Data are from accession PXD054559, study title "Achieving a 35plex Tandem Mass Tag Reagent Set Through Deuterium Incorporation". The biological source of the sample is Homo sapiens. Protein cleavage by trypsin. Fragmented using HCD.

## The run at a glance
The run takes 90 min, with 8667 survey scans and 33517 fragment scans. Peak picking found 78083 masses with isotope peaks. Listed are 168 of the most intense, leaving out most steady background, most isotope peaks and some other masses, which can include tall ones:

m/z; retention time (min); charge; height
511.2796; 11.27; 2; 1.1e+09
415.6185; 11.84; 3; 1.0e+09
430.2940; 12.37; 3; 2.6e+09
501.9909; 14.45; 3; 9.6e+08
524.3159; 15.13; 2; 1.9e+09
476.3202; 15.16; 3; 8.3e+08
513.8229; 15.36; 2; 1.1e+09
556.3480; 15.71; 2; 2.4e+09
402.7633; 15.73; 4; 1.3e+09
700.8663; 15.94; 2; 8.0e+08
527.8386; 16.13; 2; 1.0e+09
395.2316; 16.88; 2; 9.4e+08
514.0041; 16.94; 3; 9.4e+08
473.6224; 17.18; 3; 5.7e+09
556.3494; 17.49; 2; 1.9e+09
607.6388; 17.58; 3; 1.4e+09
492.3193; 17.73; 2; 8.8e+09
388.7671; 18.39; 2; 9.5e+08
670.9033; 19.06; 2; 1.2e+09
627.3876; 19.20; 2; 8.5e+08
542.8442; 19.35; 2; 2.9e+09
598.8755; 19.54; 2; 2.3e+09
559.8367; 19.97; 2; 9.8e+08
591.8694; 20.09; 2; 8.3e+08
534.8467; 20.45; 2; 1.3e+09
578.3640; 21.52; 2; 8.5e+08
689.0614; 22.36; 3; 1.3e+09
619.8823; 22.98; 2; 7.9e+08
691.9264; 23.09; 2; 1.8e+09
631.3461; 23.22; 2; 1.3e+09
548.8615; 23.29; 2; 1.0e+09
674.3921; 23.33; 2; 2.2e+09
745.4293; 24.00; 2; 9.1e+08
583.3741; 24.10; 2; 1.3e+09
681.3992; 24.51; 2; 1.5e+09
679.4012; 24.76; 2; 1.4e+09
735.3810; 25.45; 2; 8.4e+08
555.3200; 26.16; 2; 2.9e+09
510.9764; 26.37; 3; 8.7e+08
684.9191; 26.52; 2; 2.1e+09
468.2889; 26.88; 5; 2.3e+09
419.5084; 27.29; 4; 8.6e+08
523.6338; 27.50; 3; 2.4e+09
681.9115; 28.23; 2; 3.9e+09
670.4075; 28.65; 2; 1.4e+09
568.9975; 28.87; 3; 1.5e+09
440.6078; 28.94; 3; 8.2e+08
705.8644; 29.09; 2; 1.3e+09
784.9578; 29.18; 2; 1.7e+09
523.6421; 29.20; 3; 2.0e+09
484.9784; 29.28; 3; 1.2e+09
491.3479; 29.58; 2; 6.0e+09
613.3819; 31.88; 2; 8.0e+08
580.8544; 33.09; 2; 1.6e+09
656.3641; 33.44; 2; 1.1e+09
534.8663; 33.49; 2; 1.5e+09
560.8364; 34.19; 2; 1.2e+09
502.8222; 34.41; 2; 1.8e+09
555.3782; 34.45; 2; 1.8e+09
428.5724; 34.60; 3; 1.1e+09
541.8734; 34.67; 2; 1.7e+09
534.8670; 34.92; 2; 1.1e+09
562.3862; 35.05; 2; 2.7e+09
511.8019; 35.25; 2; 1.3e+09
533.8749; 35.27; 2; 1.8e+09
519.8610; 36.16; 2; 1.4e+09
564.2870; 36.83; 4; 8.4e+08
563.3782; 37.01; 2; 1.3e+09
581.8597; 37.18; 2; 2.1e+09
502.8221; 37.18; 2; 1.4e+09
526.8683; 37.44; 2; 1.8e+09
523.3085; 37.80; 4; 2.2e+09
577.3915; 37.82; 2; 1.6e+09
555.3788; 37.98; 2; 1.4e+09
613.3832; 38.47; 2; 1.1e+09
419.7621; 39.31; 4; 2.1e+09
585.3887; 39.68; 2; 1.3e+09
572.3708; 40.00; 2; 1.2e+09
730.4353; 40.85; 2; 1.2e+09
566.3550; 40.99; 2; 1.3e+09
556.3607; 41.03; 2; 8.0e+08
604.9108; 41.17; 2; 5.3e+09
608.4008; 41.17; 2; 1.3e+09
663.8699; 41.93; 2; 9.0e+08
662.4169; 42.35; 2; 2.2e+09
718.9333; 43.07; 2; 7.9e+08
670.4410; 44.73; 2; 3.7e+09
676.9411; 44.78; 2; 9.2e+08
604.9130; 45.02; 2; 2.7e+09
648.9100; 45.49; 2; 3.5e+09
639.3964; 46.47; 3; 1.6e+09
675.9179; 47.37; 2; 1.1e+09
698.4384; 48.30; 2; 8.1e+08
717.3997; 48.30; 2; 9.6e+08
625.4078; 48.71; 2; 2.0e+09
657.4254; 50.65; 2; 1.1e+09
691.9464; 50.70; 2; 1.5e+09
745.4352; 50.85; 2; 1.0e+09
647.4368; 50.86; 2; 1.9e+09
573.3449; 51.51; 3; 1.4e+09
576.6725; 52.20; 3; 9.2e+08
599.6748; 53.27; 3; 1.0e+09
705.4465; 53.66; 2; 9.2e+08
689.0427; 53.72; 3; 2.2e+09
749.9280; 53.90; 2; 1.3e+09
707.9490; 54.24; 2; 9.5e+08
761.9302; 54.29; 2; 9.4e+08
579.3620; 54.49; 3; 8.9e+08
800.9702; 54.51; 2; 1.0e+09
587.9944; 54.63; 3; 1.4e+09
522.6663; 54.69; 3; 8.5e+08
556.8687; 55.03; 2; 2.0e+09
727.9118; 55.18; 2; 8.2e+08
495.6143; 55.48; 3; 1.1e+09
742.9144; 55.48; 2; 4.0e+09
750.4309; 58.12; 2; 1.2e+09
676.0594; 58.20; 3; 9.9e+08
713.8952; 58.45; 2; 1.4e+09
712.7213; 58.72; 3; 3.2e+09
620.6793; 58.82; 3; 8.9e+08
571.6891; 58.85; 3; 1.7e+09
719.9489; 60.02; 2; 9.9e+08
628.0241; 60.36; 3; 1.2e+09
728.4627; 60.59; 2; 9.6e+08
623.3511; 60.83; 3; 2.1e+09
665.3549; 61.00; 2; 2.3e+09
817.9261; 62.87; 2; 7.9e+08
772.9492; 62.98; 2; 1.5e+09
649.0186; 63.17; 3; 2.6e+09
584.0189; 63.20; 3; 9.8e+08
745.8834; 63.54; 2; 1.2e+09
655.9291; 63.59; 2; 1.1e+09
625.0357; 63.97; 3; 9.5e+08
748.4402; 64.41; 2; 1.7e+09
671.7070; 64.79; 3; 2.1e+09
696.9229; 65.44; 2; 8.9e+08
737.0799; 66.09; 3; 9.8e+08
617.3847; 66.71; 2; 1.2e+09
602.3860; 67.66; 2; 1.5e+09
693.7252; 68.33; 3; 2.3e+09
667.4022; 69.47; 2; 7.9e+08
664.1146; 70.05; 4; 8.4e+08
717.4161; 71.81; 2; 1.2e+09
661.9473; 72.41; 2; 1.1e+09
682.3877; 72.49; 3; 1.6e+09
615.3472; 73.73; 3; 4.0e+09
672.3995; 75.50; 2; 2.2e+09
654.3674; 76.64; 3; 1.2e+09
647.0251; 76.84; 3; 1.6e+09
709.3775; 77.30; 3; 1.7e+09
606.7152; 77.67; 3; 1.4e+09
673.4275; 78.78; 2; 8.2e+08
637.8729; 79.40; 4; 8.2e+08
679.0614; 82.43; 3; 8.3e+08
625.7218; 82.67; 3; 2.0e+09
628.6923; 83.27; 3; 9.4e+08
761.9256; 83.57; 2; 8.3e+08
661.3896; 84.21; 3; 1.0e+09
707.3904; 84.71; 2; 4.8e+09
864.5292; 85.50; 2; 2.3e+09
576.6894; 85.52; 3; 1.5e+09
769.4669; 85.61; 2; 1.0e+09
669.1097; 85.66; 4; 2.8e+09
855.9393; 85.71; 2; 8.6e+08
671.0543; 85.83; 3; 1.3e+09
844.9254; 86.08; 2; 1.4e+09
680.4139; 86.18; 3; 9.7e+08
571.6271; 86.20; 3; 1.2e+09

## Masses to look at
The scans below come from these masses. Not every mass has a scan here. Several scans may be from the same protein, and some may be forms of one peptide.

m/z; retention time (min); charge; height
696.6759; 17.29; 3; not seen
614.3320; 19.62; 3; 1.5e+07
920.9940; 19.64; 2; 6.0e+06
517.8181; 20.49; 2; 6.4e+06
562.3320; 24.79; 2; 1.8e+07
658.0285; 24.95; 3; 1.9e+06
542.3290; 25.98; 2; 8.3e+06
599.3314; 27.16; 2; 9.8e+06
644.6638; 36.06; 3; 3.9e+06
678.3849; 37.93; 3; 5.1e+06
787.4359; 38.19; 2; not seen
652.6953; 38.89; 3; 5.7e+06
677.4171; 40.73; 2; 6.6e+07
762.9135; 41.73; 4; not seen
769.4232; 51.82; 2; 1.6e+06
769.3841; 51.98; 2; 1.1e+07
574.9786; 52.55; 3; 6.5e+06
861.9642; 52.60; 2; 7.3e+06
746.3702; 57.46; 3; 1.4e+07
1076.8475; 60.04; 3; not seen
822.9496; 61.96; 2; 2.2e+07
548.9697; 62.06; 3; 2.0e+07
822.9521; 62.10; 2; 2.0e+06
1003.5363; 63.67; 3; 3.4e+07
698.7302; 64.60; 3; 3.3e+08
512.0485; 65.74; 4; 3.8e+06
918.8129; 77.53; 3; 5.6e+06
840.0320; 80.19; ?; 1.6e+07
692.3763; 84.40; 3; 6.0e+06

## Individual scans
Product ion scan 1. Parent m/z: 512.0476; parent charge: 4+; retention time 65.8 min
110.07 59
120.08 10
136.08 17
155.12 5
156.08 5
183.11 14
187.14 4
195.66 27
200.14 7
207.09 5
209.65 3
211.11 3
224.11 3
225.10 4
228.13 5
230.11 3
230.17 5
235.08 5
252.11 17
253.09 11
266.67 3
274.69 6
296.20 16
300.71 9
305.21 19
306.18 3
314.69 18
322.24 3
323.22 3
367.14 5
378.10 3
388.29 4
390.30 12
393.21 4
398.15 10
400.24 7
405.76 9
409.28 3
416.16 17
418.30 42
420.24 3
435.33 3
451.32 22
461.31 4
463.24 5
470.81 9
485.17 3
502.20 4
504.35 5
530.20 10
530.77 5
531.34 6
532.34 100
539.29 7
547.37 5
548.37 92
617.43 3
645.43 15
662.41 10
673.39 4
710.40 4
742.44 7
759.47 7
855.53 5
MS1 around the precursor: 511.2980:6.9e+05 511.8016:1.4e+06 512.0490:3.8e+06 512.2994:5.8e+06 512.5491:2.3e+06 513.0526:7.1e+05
Top hit: [TMTpro]-INLN[Ammonia-loss]LIYDHNPK[TMTpro]
Confidence: likely, 70%
What each peak is: 110.07 -> imm H; 136.08 -> imm Y; 183.11 -> internal LN[Ammonia-loss]-CO; 200.14 -> internal NL-CO; 211.11 -> internal LN[Ammonia-loss]; 224.11 -> internal HN-CO; 225.10 -> internal DH-CO; 228.13 -> internal NL; 252.11 -> internal HN; 253.09 -> internal DH; 274.69 -> y2²⁺; 305.21 -> intact tag; 367.14 -> internal DHN; 390.30 -> a1; 400.24 -> y4²⁺; 416.16 -> internal YDH; 418.30 -> b1; 451.32 -> y1; 504.35 -> a2; 530.20 -> internal YDHN; 530.77 -> y6-NH3²⁺; 532.34 -> b2; 539.29 -> y6²⁺; 548.37 -> y2; 617.43 -> a3; 645.43 -> b3; 742.44 -> b4; 855.53 -> b5

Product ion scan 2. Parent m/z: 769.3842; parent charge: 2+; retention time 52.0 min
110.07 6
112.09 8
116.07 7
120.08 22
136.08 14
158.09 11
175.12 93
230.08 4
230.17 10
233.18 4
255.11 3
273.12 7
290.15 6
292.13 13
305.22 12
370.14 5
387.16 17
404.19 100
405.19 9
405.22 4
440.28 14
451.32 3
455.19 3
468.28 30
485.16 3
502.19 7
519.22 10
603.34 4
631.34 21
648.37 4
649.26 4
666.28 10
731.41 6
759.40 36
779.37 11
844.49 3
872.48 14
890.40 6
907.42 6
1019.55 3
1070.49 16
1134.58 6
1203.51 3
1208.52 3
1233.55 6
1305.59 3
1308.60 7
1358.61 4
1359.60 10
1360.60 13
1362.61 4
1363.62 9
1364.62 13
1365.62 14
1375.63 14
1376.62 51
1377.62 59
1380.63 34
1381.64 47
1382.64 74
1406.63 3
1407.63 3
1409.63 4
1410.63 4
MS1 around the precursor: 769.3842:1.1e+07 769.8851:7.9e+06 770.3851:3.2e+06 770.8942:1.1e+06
Top hit: [TMTpro]-YYQLFDNDR
Confidence: near certain, 99%
What each peak is: 112.09 -> imm R-NH3; 120.08 -> imm F; 136.08 -> imm Y; 158.09 -> y1-NH3; 175.12 -> y1; 230.08 -> internal DN; 273.12 -> y2-NH3; 290.15 -> y2; 292.13 -> internal YQ; 305.22 -> intact tag; 387.16 -> y3-NH3; 404.19 -> y3; 405.22 -> internal YQL; 440.28 -> a1; 468.28 -> b1; 502.19 -> y4-NH3; 519.22 -> y4; 603.34 -> a2; 631.34 -> b2; 649.26 -> y5-NH3; 666.28 -> y5; 731.41 -> a3; 759.40 -> b3; 779.37 -> y6; 844.49 -> a4; 872.48 -> b4; 890.40 -> y7-NH3; 907.42 -> y7; 1019.55 -> b5; 1070.49 -> y8; 1134.58 -> b6

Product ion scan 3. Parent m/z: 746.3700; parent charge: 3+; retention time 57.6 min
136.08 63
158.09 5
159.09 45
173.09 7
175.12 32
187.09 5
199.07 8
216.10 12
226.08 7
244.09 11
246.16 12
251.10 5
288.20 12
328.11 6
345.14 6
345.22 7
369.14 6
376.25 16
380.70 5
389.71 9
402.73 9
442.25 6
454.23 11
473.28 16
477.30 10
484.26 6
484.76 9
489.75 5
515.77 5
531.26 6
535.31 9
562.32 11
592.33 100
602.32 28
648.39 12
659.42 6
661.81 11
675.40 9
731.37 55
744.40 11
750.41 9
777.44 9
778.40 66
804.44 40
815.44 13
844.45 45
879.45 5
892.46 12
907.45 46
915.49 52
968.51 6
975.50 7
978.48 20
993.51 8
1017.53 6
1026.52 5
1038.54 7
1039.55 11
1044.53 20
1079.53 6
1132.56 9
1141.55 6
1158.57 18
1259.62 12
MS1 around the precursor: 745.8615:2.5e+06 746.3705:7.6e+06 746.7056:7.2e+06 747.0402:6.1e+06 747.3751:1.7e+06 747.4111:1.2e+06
Top hit: [TMTpro]-ATDWEATNEAIEEQVAR
Confidence: near certain, 99%
What each peak is: 158.09 -> y1-NH3; 159.09 -> imm W; 173.09 -> internal AT; 175.12 -> y1; 216.10 -> internal TN; 226.08 -> internal NE-H2O; 244.09 -> internal NE; 246.16 -> y2; 345.14 -> internal TNE; 345.22 -> y3; 376.25 -> b1; 473.28 -> y4; 477.30 -> b2; 592.33 -> b3; 602.32 -> y5; 731.37 -> y6; 750.41 -> a4; 778.40 -> b4; 844.45 -> y7; 879.45 -> a5; 907.45 -> b5; 915.49 -> y8; 978.48 -> b6; 1026.52 -> y9-H2O; 1044.53 -> y9; 1079.53 -> b7; 1141.55 -> y10-NH3; 1158.57 -> y10; 1259.62 -> y11

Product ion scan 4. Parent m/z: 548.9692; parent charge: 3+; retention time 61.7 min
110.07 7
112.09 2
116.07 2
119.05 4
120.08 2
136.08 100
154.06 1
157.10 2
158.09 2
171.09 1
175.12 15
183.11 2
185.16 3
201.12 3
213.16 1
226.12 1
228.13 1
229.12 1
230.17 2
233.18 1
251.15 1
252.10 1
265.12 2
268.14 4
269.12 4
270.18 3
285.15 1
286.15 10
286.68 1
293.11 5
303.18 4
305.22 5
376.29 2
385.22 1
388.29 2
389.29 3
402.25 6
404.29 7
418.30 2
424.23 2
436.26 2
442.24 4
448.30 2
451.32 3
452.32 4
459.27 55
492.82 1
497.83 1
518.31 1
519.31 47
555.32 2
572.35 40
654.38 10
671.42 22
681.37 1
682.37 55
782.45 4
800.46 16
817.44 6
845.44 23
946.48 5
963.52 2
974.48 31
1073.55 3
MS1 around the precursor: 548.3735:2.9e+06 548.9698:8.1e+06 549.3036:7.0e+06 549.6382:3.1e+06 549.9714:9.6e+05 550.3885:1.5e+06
Top hit: [TMTpro]-VDYYEVLGVQR
Confidence: near certain, 99%
What each peak is: 112.09 -> imm R-NH3; 136.08 -> imm Y; 157.10 -> internal GV; 158.09 -> y1-NH3; 175.12 -> y1; 185.16 -> internal VL-CO; 201.12 -> internal EV-CO; 213.16 -> internal VL; 228.13 -> internal VQ; 229.12 -> internal EV; 265.12 -> internal YE-CO; 270.18 -> internal VLG; 285.15 -> internal GVQ; 286.15 -> y2-NH3; 286.68 -> y5²⁺; 293.11 -> internal YE; 303.18 -> y2; 305.22 -> intact tag; 376.29 -> a1; 385.22 -> y3-NH3; 402.25 -> y3; 404.29 -> b1; 442.24 -> y4-NH3; 459.27 -> y4; 519.31 -> b2; 555.32 -> y5-NH3; 572.35 -> y5; 654.38 -> a3; 671.42 -> y6; 682.37 -> b3; 782.45 -> y7-H2O; 800.46 -> y7; 817.44 -> a4; 845.44 -> b4; 946.48 -> a5; 963.52 -> y8; 974.48 -> b5; 1073.55 -> b6

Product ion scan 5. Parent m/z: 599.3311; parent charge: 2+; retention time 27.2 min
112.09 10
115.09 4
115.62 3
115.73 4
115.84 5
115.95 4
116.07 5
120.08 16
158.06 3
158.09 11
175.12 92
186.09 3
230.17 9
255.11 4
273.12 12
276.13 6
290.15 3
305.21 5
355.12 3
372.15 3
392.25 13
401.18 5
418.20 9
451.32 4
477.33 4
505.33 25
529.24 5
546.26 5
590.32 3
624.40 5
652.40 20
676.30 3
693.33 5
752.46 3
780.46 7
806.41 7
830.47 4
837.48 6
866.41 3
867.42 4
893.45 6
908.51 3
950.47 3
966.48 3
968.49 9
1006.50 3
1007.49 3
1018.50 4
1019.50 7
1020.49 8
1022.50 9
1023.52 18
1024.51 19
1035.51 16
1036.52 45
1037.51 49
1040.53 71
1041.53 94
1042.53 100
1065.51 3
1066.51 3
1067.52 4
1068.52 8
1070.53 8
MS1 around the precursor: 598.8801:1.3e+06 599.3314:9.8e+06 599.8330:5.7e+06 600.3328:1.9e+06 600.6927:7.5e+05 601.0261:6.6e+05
Top hit: [TMTpro]-SLFQGADR
Confidence: near certain, 99%
What each peak is: 112.09 -> imm R-NH3; 120.08 -> imm F; 158.09 -> y1-NH3; 175.12 -> y1; 273.12 -> y2-NH3; 290.15 -> y2; 305.21 -> intact tag; 372.15 -> internal QGAD; 392.25 -> b1; 401.18 -> y4-NH3; 418.20 -> y4; 477.33 -> a2; 505.33 -> b2; 529.24 -> y5-NH3; 546.26 -> y5; 590.32 -> parent-H2O²⁺; 624.40 -> a3; 652.40 -> b3; 676.30 -> y6-NH3; 693.33 -> y6; 752.46 -> a4; 780.46 -> b4; 806.41 -> y7; 837.48 -> b5; 908.51 -> b6; 1006.50 -> b7-NH3

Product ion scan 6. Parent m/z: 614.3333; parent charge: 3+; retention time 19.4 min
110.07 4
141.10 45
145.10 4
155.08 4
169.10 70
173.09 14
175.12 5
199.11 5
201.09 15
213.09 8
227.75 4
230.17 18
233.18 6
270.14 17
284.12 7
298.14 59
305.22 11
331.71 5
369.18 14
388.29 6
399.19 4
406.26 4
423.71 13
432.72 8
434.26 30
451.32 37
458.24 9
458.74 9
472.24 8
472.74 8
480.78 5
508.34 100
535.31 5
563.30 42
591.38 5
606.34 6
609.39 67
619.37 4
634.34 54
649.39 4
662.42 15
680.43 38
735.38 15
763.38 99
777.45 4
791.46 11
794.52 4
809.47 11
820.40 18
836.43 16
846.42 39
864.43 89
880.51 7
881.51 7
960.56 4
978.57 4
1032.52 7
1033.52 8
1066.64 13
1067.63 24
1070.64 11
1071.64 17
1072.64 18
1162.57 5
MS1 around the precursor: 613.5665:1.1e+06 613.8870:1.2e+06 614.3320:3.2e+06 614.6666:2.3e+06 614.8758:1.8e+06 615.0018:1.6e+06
Top hit: [TMTpro]-EEAETPAEATGK[TMTpro]
Confidence: near certain, 99%
What each peak is: 141.10 -> internal PA-CO; 145.10 -> internal AT-CO; 155.08 -> internal AT-H2O; 169.10 -> internal PA; 173.09 -> internal AT; 199.11 -> internal TP; 201.09 -> internal EA; 270.14 -> internal TPA; 298.14 -> internal PAE; 305.22 -> intact tag; 331.71 -> y4-H2O²⁺; 369.18 -> internal PAEA; 399.19 -> internal AETP; 406.26 -> a1; 434.26 -> b1; 451.32 -> y1; 508.34 -> y2; 535.31 -> a2; 563.30 -> b2; 591.38 -> y3-H2O; 606.34 -> a3; 609.39 -> y3; 634.34 -> b3; 662.42 -> y4-H2O; 680.43 -> y4; 735.38 -> a4; 763.38 -> b4; 791.46 -> y5-H2O; 809.47 -> y5; 836.43 -> a5; 846.42 -> b5-H2O; 864.43 -> b5; 880.51 -> y6; 881.51 -> y6 13C; 1032.52 -> b7; 1033.52 -> b7 13C

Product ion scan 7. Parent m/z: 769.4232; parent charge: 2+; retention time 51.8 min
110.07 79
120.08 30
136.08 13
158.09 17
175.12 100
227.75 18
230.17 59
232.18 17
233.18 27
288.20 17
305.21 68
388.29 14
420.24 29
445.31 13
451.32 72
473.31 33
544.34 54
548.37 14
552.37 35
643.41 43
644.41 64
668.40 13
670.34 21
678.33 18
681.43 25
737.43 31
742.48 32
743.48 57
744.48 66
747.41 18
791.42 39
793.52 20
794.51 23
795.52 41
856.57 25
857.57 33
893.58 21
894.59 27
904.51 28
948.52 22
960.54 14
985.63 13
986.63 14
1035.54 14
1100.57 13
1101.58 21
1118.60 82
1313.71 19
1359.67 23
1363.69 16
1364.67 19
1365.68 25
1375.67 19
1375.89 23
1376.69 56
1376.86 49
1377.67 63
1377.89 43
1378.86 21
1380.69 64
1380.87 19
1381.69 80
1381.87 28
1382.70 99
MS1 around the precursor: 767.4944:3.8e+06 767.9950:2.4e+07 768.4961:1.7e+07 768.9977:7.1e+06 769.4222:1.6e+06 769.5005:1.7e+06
Top hit: [TMTpro]-DNSGLLMNTLR
Confidence: near certain, 99%
What each peak is: 158.09 -> y1-NH3; 175.12 -> y1; 288.20 -> y2; 305.21 -> intact tag; 420.24 -> b1; 678.33 -> b4; 747.41 -> y6; 791.42 -> b5; 904.51 -> b6; 1035.54 -> b7; 1101.58 -> y10-NH3; 1118.60 -> y10

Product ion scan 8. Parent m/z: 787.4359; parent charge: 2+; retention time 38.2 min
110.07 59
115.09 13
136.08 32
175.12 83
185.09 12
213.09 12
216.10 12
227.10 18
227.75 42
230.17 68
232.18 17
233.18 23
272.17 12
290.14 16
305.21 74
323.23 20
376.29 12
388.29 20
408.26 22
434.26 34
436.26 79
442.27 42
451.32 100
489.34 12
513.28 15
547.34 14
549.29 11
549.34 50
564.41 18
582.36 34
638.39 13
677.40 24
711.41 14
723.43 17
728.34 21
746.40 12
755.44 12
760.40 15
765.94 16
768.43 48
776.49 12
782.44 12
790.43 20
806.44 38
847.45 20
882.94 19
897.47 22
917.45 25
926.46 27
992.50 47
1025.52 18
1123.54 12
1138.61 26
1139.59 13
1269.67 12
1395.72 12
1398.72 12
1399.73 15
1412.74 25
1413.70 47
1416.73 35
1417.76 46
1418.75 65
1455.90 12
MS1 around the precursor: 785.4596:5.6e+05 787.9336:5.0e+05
Top hit: [TMTpro]-MLQEGEMK[TMTpro]
Confidence: near certain, 99%
What each peak is: 305.21 -> intact tag; 408.26 -> a1; 436.26 -> b1; 451.32 -> y1; 549.34 -> b2; 582.36 -> y2; 677.40 -> b3; 711.41 -> y3; 768.43 -> y4; 806.44 -> b4; 897.47 -> y5; 992.50 -> b6; 1025.52 -> y6; 1123.54 -> b7; 1138.61 -> y7

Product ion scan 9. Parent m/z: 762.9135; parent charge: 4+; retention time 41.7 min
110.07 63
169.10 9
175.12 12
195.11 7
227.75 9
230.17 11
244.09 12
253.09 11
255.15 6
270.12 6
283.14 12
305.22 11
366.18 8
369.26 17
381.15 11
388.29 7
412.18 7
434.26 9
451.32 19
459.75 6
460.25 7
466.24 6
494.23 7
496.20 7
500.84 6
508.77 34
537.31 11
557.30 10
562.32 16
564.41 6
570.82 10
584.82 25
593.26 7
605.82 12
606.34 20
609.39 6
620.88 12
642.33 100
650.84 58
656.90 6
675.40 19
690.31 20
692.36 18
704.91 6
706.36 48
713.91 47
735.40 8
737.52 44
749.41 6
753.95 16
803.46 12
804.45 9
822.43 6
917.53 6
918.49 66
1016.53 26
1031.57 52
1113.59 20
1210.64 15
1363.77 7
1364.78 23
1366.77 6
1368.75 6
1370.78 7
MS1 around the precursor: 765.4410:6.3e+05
Top hit: [TMTpro]-K[TMTpro]PPPPDADPANEPPPPGPMPPAPR with an M+1 precursor
Confidence: very likely, 85%
What each peak is: 175.12 -> y1; 255.15 -> y2-NH3; 283.14 -> internal PAN; 305.22 -> intact tag; 369.26 -> b1²⁺; 412.18 -> internal PANE; 460.25 -> y9²⁺; 496.20 -> internal PPDAD; 508.77 -> y10²⁺; 537.31 -> y5; 557.30 -> y11²⁺; 593.26 -> internal PPPDAD; 605.82 -> y12²⁺; 620.88 -> b6²⁺; 704.91 -> b8-H2O²⁺; 713.91 -> b8²⁺; 737.52 -> b1; 822.43 -> y8; 1016.53 -> y10; 1113.59 -> y11; 1210.64 -> y12

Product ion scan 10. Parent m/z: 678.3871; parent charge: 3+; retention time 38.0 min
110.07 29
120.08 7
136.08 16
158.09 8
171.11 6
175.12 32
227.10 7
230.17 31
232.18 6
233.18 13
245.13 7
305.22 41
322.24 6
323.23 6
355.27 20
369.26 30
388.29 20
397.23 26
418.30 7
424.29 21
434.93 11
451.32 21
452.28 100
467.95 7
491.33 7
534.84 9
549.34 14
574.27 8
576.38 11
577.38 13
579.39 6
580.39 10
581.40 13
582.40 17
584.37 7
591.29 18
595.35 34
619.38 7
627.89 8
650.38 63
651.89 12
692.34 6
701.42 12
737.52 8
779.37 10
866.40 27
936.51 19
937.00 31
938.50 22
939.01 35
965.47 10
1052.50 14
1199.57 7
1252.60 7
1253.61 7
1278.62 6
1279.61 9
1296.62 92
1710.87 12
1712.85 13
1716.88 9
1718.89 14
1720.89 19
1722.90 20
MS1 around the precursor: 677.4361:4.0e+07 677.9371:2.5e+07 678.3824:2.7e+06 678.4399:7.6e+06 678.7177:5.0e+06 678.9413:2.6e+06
Top hit: [TMTpro]-K[TMTpro]PFSVSSTPTMSR
Confidence: near certain, 99%
What each peak is: 120.08 -> imm F; 158.09 -> y1-NH3; 175.12 -> y1; 245.13 -> y2-NH3; 305.22 -> intact tag; 369.26 -> b1²⁺; 491.33 -> b3²⁺; 534.84 -> b4²⁺; 574.27 -> y5-NH3; 584.37 -> b5²⁺; 591.29 -> y5; 619.38 -> b6-NH3²⁺; 627.89 -> b6²⁺; 692.34 -> y6; 737.52 -> b1; 779.37 -> y7; 866.40 -> y8; 965.47 -> y9; 1052.50 -> y10; 1199.57 -> y11; 1278.62 -> y12-H2O; 1279.61 -> y12-NH3; 1296.62 -> y12

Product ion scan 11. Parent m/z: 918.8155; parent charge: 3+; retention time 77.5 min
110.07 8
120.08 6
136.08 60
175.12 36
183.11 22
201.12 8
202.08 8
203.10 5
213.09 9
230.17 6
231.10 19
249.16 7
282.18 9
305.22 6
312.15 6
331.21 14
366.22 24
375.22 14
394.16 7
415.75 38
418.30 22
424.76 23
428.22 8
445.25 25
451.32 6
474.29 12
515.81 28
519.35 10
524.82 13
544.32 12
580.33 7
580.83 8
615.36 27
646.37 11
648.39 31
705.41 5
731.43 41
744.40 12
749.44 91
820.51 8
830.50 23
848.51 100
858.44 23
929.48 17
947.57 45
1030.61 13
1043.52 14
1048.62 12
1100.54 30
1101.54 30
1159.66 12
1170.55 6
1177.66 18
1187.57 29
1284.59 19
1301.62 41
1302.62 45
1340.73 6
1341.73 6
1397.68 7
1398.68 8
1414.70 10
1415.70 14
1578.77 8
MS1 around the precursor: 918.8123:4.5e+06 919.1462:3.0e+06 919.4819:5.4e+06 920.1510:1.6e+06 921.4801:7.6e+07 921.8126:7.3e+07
Top hit: [TMTpro]-LTETVVTEYLNSGNANEAVNGVR
Confidence: near certain, 99%
What each peak is: 136.08 -> imm Y; 175.12 -> y1; 183.11 -> internal TV-H2O; 201.12 -> internal TV; 202.08 -> internal NS; 203.10 -> internal TE-CO; 213.09 -> internal TE-H2O; 231.10 -> internal TE; 305.22 -> intact tag; 331.21 -> y3; 394.16 -> internal TEY; 418.30 -> b1; 428.22 -> y4-NH3; 445.25 -> y4; 519.35 -> b2; 544.32 -> y5; 615.36 -> y6; 648.39 -> b3; 731.43 -> b4-H2O; 744.40 -> y7; 749.44 -> b4; 820.51 -> a5; 830.50 -> b5-H2O; 848.51 -> b5; 858.44 -> y8; 929.48 -> y9; 947.57 -> b6; 1030.61 -> b7-H2O; 1043.52 -> y10; 1048.62 -> b7; 1100.54 -> y11; 1101.54 -> y11 13C; 1159.66 -> b8-H2O; 1170.55 -> y12-NH3; 1177.66 -> b8; 1187.57 -> y12; 1284.59 -> y13-NH3; 1301.62 -> y13; 1302.62 -> y13 13C; 1340.73 -> b9; 1341.73 -> b9 13C; 1397.68 -> y14-NH3; 1398.68 -> y14-NH3 13C; 1414.70 -> y14; 1415.70 -> y14 13C

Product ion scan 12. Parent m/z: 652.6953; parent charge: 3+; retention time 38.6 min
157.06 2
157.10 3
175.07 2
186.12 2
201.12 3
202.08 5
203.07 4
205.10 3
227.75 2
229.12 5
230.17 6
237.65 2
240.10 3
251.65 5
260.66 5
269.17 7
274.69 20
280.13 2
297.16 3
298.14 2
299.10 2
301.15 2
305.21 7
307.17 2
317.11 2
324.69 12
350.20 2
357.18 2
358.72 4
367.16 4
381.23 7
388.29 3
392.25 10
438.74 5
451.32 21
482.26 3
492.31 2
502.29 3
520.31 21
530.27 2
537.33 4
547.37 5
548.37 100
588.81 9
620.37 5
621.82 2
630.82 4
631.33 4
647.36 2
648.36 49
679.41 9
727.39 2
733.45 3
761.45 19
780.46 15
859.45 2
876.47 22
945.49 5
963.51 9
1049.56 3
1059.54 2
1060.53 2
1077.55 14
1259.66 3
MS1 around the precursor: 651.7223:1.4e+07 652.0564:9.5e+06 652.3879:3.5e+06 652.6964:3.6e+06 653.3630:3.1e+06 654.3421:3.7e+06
Top hit: [TMTpro]-SQQLDSNVTMPK[TMTpro]
Confidence: near certain, 99%
What each peak is: 175.07 -> internal DS-CO; 201.12 -> internal VT; 202.08 -> internal SN; 203.07 -> internal DS; 229.12 -> internal LD; 274.69 -> y2²⁺; 299.10 -> internal DSN-H2O; 301.15 -> internal SNV; 305.21 -> intact tag; 317.11 -> internal DSN; 357.18 -> internal QLD; 392.25 -> b1; 451.32 -> y1; 492.31 -> a2; 502.29 -> b2-H2O; 520.31 -> b2; 548.37 -> y2; 620.37 -> a3; 631.33 -> b3-NH3; 648.36 -> b3; 679.41 -> y3; 733.45 -> a4; 761.45 -> b4; 780.46 -> y4; 859.45 -> b5-NH3; 876.47 -> b5; 945.49 -> b6-H2O; 963.51 -> b6; 1049.56 -> a7; 1059.54 -> b7-H2O; 1060.53 -> b7-NH3; 1077.55 -> b7; 1259.66 -> b9-H2O

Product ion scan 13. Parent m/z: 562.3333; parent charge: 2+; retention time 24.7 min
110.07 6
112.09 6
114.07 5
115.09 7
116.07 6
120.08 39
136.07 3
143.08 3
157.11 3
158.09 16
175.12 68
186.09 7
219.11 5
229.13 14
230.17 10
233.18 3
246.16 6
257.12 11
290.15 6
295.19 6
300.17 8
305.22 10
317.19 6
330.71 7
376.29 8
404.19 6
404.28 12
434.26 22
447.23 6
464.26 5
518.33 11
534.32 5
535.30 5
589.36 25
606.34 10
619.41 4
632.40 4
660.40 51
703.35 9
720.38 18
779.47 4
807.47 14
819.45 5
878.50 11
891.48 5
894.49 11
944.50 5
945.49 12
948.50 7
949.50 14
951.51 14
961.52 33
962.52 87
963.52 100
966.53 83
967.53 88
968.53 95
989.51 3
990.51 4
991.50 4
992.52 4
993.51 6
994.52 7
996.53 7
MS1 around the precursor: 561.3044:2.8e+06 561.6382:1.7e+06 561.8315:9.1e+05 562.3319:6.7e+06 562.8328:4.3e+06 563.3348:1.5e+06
Top hit: [TMTpro]-VNAAFAAR
Confidence: near certain, 99%
What each peak is: 112.09 -> imm R-NH3; 120.08 -> imm F; 157.11 -> y1-H2O; 158.09 -> y1-NH3; 175.12 -> y1; 229.13 -> y2-NH3; 246.16 -> y2; 257.12 -> internal NAA; 290.15 -> internal AAF; 300.17 -> y3-NH3; 305.22 -> intact tag; 317.19 -> y3; 376.29 -> a1; 404.19 -> internal NAAF; 404.28 -> b1; 447.23 -> y4-NH3; 464.26 -> y4; 518.33 -> b2; 535.30 -> y5; 589.36 -> b3; 606.34 -> y6; 632.40 -> a4; 660.40 -> b4; 703.35 -> y7-NH3; 720.38 -> y7; 779.47 -> a5; 807.47 -> b5; 878.50 -> b6

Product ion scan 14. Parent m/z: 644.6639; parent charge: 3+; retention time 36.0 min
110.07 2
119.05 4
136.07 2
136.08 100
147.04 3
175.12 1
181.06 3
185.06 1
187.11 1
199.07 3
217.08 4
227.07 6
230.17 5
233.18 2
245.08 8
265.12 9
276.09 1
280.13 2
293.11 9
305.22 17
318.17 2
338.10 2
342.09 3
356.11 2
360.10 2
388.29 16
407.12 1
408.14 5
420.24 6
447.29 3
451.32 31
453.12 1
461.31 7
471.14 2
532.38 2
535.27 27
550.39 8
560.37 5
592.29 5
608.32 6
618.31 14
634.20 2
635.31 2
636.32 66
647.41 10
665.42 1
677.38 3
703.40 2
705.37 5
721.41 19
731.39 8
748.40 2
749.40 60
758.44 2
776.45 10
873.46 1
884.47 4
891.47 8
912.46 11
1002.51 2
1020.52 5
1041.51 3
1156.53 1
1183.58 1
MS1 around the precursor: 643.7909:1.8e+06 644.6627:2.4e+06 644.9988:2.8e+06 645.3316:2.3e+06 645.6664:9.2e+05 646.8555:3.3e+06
Top hit: [TMTpro]-DDTIYEDE[Dehydrated]DVK[TMTpro]
Confidence: toss-up, 55%
Lower-ranked matches: [TMTpro]-DDTIYEDED[Dehydrated]VK[TMTpro] (long shot, 35%)
The doubt is over which residue is modified.
What each peak is under the best match: 136.08 -> imm Y; 199.07 -> internal DE[Dehydrated]-CO; 217.08 -> internal DT; 227.07 -> internal DE[Dehydrated]; 245.08 -> internal ED; 265.12 -> internal YE-CO; 293.11 -> internal YE; 305.22 -> intact tag; 338.10 -> internal EDE[Dehydrated]-H2O; 342.09 -> internal DE[Dehydrated]D; 356.11 -> internal EDE[Dehydrated]; 408.14 -> internal YED; 420.24 -> b1; 451.32 -> y1; 471.14 -> internal EDE[Dehydrated]D; 532.38 -> y2-H2O; 535.27 -> b2; 550.39 -> y2; 608.32 -> a3; 618.31 -> b3-H2O; 636.32 -> b3; 647.41 -> y3-H2O; 665.42 -> y3; 721.41 -> a4; 731.39 -> b4-H2O; 749.40 -> b4; 758.44 -> y4-H2O; 776.45 -> y4; 873.46 -> y5-H2O; 884.47 -> a5; 891.47 -> y5; 912.46 -> b5; 1002.51 -> y6-H2O; 1020.52 -> y6; 1041.51 -> b6; 1156.53 -> b7; 1183.58 -> y7

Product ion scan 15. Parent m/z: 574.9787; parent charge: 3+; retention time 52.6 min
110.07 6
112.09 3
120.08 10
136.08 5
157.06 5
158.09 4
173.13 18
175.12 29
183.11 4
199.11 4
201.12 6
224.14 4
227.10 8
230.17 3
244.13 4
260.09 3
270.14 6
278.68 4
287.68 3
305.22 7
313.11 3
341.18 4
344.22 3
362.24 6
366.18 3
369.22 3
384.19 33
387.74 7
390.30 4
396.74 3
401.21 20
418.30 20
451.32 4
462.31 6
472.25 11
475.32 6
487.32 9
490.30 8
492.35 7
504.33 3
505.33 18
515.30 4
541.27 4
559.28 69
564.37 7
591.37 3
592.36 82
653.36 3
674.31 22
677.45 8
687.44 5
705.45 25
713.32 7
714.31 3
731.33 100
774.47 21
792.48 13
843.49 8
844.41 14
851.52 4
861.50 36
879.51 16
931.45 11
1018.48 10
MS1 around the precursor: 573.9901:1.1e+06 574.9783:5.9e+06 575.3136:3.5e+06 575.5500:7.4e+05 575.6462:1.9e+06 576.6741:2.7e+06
Top hit: [TMTpro]-LSSLSSLGDSAPER
Confidence: near certain, 99%
What each peak is: 112.09 -> imm R-NH3; 158.09 -> y1-NH3; 173.13 -> internal SL-CO; 175.12 -> y1; 183.11 -> internal SL-H2O; 199.11 -> internal PE-CO; 201.12 -> internal SL; 227.10 -> internal PE; 260.09 -> internal GDS; 305.22 -> intact tag; 384.19 -> y3-NH3; 390.30 -> a1; 401.21 -> y3; 418.30 -> b1; 472.25 -> y4; 487.32 -> b2-H2O; 505.33 -> b2; 541.27 -> y5-H2O; 559.28 -> y5; 564.37 -> a3; 592.36 -> b3; 674.31 -> y6; 677.45 -> a4; 687.44 -> b4-H2O; 705.45 -> b4; 713.32 -> y7-H2O; 731.33 -> y7; 774.47 -> b5-H2O; 792.48 -> b5; 844.41 -> y8; 851.52 -> a6; 861.50 -> b6-H2O; 879.51 -> b6; 931.45 -> y9; 1018.48 -> y10

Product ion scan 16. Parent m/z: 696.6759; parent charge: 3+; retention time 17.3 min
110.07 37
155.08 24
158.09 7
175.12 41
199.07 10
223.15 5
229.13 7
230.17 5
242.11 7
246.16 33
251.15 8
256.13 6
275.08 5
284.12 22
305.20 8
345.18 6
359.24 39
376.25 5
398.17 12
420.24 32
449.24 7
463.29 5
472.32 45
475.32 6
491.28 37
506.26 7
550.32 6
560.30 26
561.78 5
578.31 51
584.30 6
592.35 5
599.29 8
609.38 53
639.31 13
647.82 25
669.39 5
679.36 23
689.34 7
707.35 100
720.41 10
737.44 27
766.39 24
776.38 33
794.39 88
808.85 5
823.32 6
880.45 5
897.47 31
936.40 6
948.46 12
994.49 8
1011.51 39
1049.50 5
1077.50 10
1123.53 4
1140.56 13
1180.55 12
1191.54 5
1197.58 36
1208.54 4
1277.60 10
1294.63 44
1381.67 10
Top hit: [TMTpro]-DASESPGENC[Carbamidomethyl]QHLLAR
Confidence: near certain, 99%
What each peak is: 110.07 -> imm H; 155.08 -> internal PG; 158.09 -> y1-NH3; 175.12 -> y1; 223.15 -> internal HL-CO; 229.13 -> y2-NH3; 242.11 -> internal SPG; 246.16 -> y2; 251.15 -> internal HL; 275.08 -> internal NC[Carbamidomethyl]; 284.12 -> internal PGE; 305.20 -> y5²⁺; 359.24 -> y3; 398.17 -> internal PGEN; 420.24 -> b1; 449.24 -> y7²⁺; 463.29 -> a2; 472.32 -> y4; 491.28 -> b2; 506.26 -> y8²⁺; 550.32 -> a3; 560.30 -> b3-H2O; 561.78 -> y9-H2O²⁺; 578.31 -> b3; 592.35 -> y5-NH3; 599.29 -> y10²⁺; 609.38 -> y5; 639.31 -> y11-NH3²⁺; 647.82 -> y11²⁺; 679.36 -> a4; 689.34 -> b4-H2O; 707.35 -> b4; 720.41 -> y6-NH3; 737.44 -> y6; 766.39 -> a5; 776.38 -> b5-H2O; 794.39 -> b5; 808.85 -> b12²⁺; 880.45 -> y7-NH3; 897.47 -> y7; 948.46 -> b7; 994.49 -> y8-NH3; 1011.51 -> y8; 1077.50 -> b8; 1123.53 -> y9-NH3; 1140.56 -> y9; 1180.55 -> y10-NH3; 1191.54 -> b9; 1197.58 -> y10; 1277.60 -> y11-NH3; 1294.63 -> y11; 1381.67 -> y12

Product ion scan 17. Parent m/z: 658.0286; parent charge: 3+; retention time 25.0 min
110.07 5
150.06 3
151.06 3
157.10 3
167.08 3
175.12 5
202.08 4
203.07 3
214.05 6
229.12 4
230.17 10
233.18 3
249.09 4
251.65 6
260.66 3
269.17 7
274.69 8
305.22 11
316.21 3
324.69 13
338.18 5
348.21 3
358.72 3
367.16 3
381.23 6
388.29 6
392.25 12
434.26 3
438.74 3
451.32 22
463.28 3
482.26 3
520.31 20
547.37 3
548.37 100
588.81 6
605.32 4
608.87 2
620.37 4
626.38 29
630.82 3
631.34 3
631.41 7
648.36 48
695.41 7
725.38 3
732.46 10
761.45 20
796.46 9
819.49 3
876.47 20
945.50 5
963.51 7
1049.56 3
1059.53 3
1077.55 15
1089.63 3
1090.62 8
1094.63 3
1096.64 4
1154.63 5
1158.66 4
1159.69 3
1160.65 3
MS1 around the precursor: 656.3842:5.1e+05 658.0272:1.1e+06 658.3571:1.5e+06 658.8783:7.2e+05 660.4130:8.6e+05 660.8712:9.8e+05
Against scan 12, the neutral mass is about 16.00 Da heavier. Recurring here: that scan's b3, b4, b5, b6, b7, y1, y2 and y2²⁺. Moved by the same mass: that scan's y3 to 695.41, y4 to 796.46.
Top hit: [TMTpro]-SQQLDSNVTM[Oxidation]PK[TMTpro]
Confidence: near certain, 99%
What each peak is: 202.08 -> internal SN; 203.07 -> internal DS; 229.12 -> internal LD; 249.09 -> internal TM[Oxidation]; 274.69 -> y2²⁺; 305.22 -> intact tag; 316.21 -> y3-CH4SO²⁺; 348.21 -> y3²⁺; 392.25 -> b1; 451.32 -> y1; 520.31 -> b2; 548.37 -> y2; 620.37 -> a3; 631.34 -> b3-NH3; 631.41 -> y3-CH4SO; 648.36 -> b3; 695.41 -> y3; 732.46 -> y4-CH4SO; 761.45 -> b4; 796.46 -> y4; 876.47 -> b5; 945.50 -> b6-H2O; 963.51 -> b6; 1049.56 -> a7; 1059.53 -> b7-H2O; 1077.55 -> b7

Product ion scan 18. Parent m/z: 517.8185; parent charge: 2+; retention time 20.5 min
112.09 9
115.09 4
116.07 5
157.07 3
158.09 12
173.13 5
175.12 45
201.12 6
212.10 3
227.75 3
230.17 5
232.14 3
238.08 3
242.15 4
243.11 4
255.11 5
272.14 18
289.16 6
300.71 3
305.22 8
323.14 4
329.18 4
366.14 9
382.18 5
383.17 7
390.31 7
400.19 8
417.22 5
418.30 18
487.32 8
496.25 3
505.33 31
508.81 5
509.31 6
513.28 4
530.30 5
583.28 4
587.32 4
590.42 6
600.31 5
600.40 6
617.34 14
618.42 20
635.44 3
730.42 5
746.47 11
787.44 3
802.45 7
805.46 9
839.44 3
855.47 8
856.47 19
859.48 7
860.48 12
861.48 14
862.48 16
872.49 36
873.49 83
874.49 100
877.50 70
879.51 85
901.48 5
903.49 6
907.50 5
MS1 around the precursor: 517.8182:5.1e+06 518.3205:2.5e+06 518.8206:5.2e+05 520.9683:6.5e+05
Top hit: [TMTpro]-LSLGAGGR
Confidence: near certain, 99%
What each peak is: 112.09 -> imm R-NH3; 158.09 -> y1-NH3; 175.12 -> y1; 232.14 -> y2; 242.15 -> internal LGA; 243.11 -> internal GAGG; 272.14 -> y3-NH3; 289.16 -> y3; 305.22 -> intact tag; 329.18 -> internal SLGA; 390.31 -> a1; 400.19 -> y5-NH3; 417.22 -> y5; 418.30 -> b1; 487.32 -> b2-H2O; 505.33 -> b2; 508.81 -> parent-H2O²⁺; 509.31 -> parent-NH3²⁺; 513.28 -> y6-NH3; 530.30 -> y6; 590.42 -> a3; 600.31 -> y7-NH3; 600.40 -> b3-H2O; 617.34 -> y7; 618.42 -> b3; 746.47 -> b5

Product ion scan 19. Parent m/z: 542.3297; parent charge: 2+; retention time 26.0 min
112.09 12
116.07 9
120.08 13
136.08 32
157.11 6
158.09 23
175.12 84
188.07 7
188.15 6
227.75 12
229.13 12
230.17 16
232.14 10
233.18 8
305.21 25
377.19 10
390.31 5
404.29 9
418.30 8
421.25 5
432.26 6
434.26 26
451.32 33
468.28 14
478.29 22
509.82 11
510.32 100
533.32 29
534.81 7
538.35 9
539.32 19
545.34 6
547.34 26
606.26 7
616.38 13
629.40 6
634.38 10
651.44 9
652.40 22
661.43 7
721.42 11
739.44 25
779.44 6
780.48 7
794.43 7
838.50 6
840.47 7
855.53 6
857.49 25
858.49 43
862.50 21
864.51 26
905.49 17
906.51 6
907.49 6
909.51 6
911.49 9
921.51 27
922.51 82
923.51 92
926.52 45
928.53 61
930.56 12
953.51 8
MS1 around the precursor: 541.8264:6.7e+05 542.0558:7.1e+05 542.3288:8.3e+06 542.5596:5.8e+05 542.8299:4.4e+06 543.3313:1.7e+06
Top hit: [TMTpro]-YAISVAR
Confidence: near certain, 99%
What each peak is: 112.09 -> imm R-NH3; 136.08 -> imm Y; 157.11 -> y1-H2O; 158.09 -> y1-NH3; 175.12 -> y1; 229.13 -> y2-NH3; 305.21 -> intact tag; 432.26 -> y4; 468.28 -> b1; 533.32 -> parent-H2O²⁺; 539.32 -> b2; 545.34 -> y5; 616.38 -> y6; 652.40 -> b3; 721.42 -> b4-H2O; 739.44 -> b4; 838.50 -> b5

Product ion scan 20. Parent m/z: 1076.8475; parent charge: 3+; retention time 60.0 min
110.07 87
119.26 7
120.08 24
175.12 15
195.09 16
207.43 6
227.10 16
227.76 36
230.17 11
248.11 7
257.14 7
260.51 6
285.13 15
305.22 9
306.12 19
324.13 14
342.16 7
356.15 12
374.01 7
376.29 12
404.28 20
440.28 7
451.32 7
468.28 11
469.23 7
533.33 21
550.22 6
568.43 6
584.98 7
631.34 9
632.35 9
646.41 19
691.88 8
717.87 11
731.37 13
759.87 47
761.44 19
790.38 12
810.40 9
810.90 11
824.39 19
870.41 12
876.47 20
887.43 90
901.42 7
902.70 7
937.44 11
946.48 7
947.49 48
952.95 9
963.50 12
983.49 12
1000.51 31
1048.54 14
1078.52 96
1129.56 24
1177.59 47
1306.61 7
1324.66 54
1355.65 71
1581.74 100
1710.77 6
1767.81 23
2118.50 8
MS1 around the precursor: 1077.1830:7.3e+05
Top hit: [TMTpro]-VELDDSDVFHGEPEPEELPGGTGSQQR
Confidence: near certain, 99%
What each peak is: 110.07 -> imm H; 120.08 -> imm F; 175.12 -> y1; 195.09 -> internal HG; 227.10 -> internal EP; 257.14 -> internal FH-CO; 285.13 -> internal FH; 305.22 -> intact tag; 306.12 -> internal HGE-H2O; 324.13 -> internal HGE; 342.16 -> internal FHG; 356.15 -> internal EPE; 376.29 -> a1; 404.28 -> b1; 533.33 -> b2; 646.41 -> b3; 731.37 -> b10²⁺; 759.87 -> b11²⁺; 761.44 -> b4; 790.38 -> y8; 824.39 -> b12²⁺; 870.41 -> y9-NH3; 876.47 -> b5; 887.43 -> y9; 937.44 -> b14²⁺; 952.95 -> y18²⁺; 963.50 -> b6; 983.49 -> y10-NH3; 1000.51 -> y10; 1078.52 -> b7; 1129.56 -> y11; 1177.59 -> b8; 1324.66 -> b9; 1355.65 -> y13; 1581.74 -> y15; 1710.77 -> y16; 1767.81 -> y17

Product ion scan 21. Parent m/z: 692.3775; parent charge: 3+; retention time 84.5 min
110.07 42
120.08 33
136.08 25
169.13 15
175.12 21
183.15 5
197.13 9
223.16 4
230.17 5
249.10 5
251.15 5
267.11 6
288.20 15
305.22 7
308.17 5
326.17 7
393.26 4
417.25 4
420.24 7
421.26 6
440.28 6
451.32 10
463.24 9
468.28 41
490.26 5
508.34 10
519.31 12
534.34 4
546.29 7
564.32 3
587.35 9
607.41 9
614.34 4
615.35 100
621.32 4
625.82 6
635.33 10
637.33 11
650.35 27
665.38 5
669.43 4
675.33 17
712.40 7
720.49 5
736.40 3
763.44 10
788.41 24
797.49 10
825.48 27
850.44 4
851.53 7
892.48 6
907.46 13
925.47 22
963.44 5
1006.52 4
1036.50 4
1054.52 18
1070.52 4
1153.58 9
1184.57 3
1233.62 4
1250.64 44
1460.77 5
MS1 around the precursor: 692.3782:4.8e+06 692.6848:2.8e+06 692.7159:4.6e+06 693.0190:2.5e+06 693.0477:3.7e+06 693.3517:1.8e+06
Top hit: [TMTpro]-YFPIPVEHLEEEIR
Confidence: near certain, 99%
What each peak is: 110.07 -> imm H; 120.08 -> imm F; 136.08 -> imm Y; 169.13 -> internal PV-CO; 175.12 -> y1; 197.13 -> internal PV; 223.16 -> internal HL-CO; 249.10 -> internal EH-H2O; 251.15 -> internal HL; 267.11 -> internal EH; 288.20 -> y2; 305.22 -> intact tag; 326.17 -> internal PVE; 417.25 -> y3; 440.28 -> a1; 463.24 -> y7²⁺; 468.28 -> b1; 546.29 -> y4; 587.35 -> a2; 615.35 -> b2; 625.82 -> y10²⁺; 675.33 -> y5; 712.40 -> b3; 788.41 -> y6; 797.49 -> a4; 825.48 -> b4; 907.46 -> y7-H2O; 925.47 -> y7; 1036.50 -> y8-H2O; 1054.52 -> y8; 1153.58 -> y9; 1233.62 -> y10-NH3; 1250.64 -> y10; 1460.77 -> y12

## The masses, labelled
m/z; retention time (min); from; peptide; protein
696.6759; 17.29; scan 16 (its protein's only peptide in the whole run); [TMTpro]-DASESPGENC[Carbamidomethyl]QHLLAR; TTC38 (rests on one peptide)
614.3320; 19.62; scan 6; [TMTpro]-EEAETPAEATGK[TMTpro]; KRI1
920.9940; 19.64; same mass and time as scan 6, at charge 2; [TMTpro]-EEAETPAEATGK[TMTpro]; KRI1
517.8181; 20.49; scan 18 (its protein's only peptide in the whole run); [TMTpro]-LSLGAGGR; TMEM151A (rests on one peptide)
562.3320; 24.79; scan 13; [TMTpro]-VNAAFAAR; KRI1
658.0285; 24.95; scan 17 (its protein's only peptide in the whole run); [TMTpro]-SQQLDSNVTM[Oxidation]PK[TMTpro]; GEMIN2 (rests on one peptide)
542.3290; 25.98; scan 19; [TMTpro]-YAISVAR; PLS1
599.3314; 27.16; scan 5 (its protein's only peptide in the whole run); [TMTpro]-SLFQGADR; RBM41 (rests on one peptide)
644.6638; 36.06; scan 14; [TMTpro]-DDTIYEDE[Dehydrated]DVK[TMTpro] (site uncertain); UQCRB
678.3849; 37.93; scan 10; [TMTpro]-K[TMTpro]PFSVSSTPTMSR; TMF1
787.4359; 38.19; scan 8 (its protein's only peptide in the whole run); [TMTpro]-MLQEGEMK[TMTpro]; GKAP1 (rests on one peptide)
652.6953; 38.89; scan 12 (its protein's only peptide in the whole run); [TMTpro]-SQQLDSNVTMPK[TMTpro]; GEMIN2 (rests on one peptide)
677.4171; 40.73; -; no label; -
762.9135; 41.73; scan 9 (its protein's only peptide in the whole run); [TMTpro]-K[TMTpro]PPPPDADPANEPPPPGPMPPAPR with an M+1 precursor; OTUD5 (rests on one peptide)
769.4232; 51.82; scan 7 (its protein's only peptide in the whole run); [TMTpro]-DNSGLLMNTLR; EAF2 (rests on one peptide)
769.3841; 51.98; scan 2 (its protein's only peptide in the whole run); [TMTpro]-YYQLFDNDR; NUTF2 (rests on one peptide)
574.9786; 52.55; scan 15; [TMTpro]-LSSLSSLGDSAPER; ARHGEF11
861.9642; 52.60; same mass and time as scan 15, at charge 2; [TMTpro]-LSSLSSLGDSAPER; ARHGEF11
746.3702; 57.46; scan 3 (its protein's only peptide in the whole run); [TMTpro]-ATDWEATNEAIEEQVAR; OTUD5 (rests on one peptide)
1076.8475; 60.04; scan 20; [TMTpro]-VELDDSDVFHGEPEPEELPGGTGSQQR; ARHGEF11
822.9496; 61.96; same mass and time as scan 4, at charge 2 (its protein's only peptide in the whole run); [TMTpro]-VDYYEVLGVQR; DNAJB6 (rests on one peptide)
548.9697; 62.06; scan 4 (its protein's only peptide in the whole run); [TMTpro]-VDYYEVLGVQR; DNAJB6 (rests on one peptide)
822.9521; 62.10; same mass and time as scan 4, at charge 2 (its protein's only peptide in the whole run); [TMTpro]-VDYYEVLGVQR; DNAJB6 (rests on one peptide)
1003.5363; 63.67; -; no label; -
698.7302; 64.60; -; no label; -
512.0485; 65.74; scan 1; [TMTpro]-INLN[Ammonia-loss]LIYDHNPK[TMTpro] (uncertain); ELP1, if the peptide is right
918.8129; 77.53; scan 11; [TMTpro]-LTETVVTEYLNSGNANEAVNGVR; EIF4G2
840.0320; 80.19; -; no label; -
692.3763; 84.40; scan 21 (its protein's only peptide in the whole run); [TMTpro]-YFPIPVEHLEEEIR; PTPRE (rests on one peptide)

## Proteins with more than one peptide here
- Scans 3 and 9: 2 peptides of OTU domain-containing protein 5 (OTUD5, Q96G74). These scans cover residues 8-31 and 388-404 of its 571 residues.
- Scans 6 and 13: 2 peptides of Protein KRI1 homolog (KRI1, Q8N9T8). These scans cover residues 12-19 and 593-604 of its 703 residues.
- Scans 15 and 20: 2 peptides of Rho guanine nucleotide exchange factor 11 (ARHGEF11, O15085). These scans cover residues 12-25 and 1112-1138 of its 1522 residues.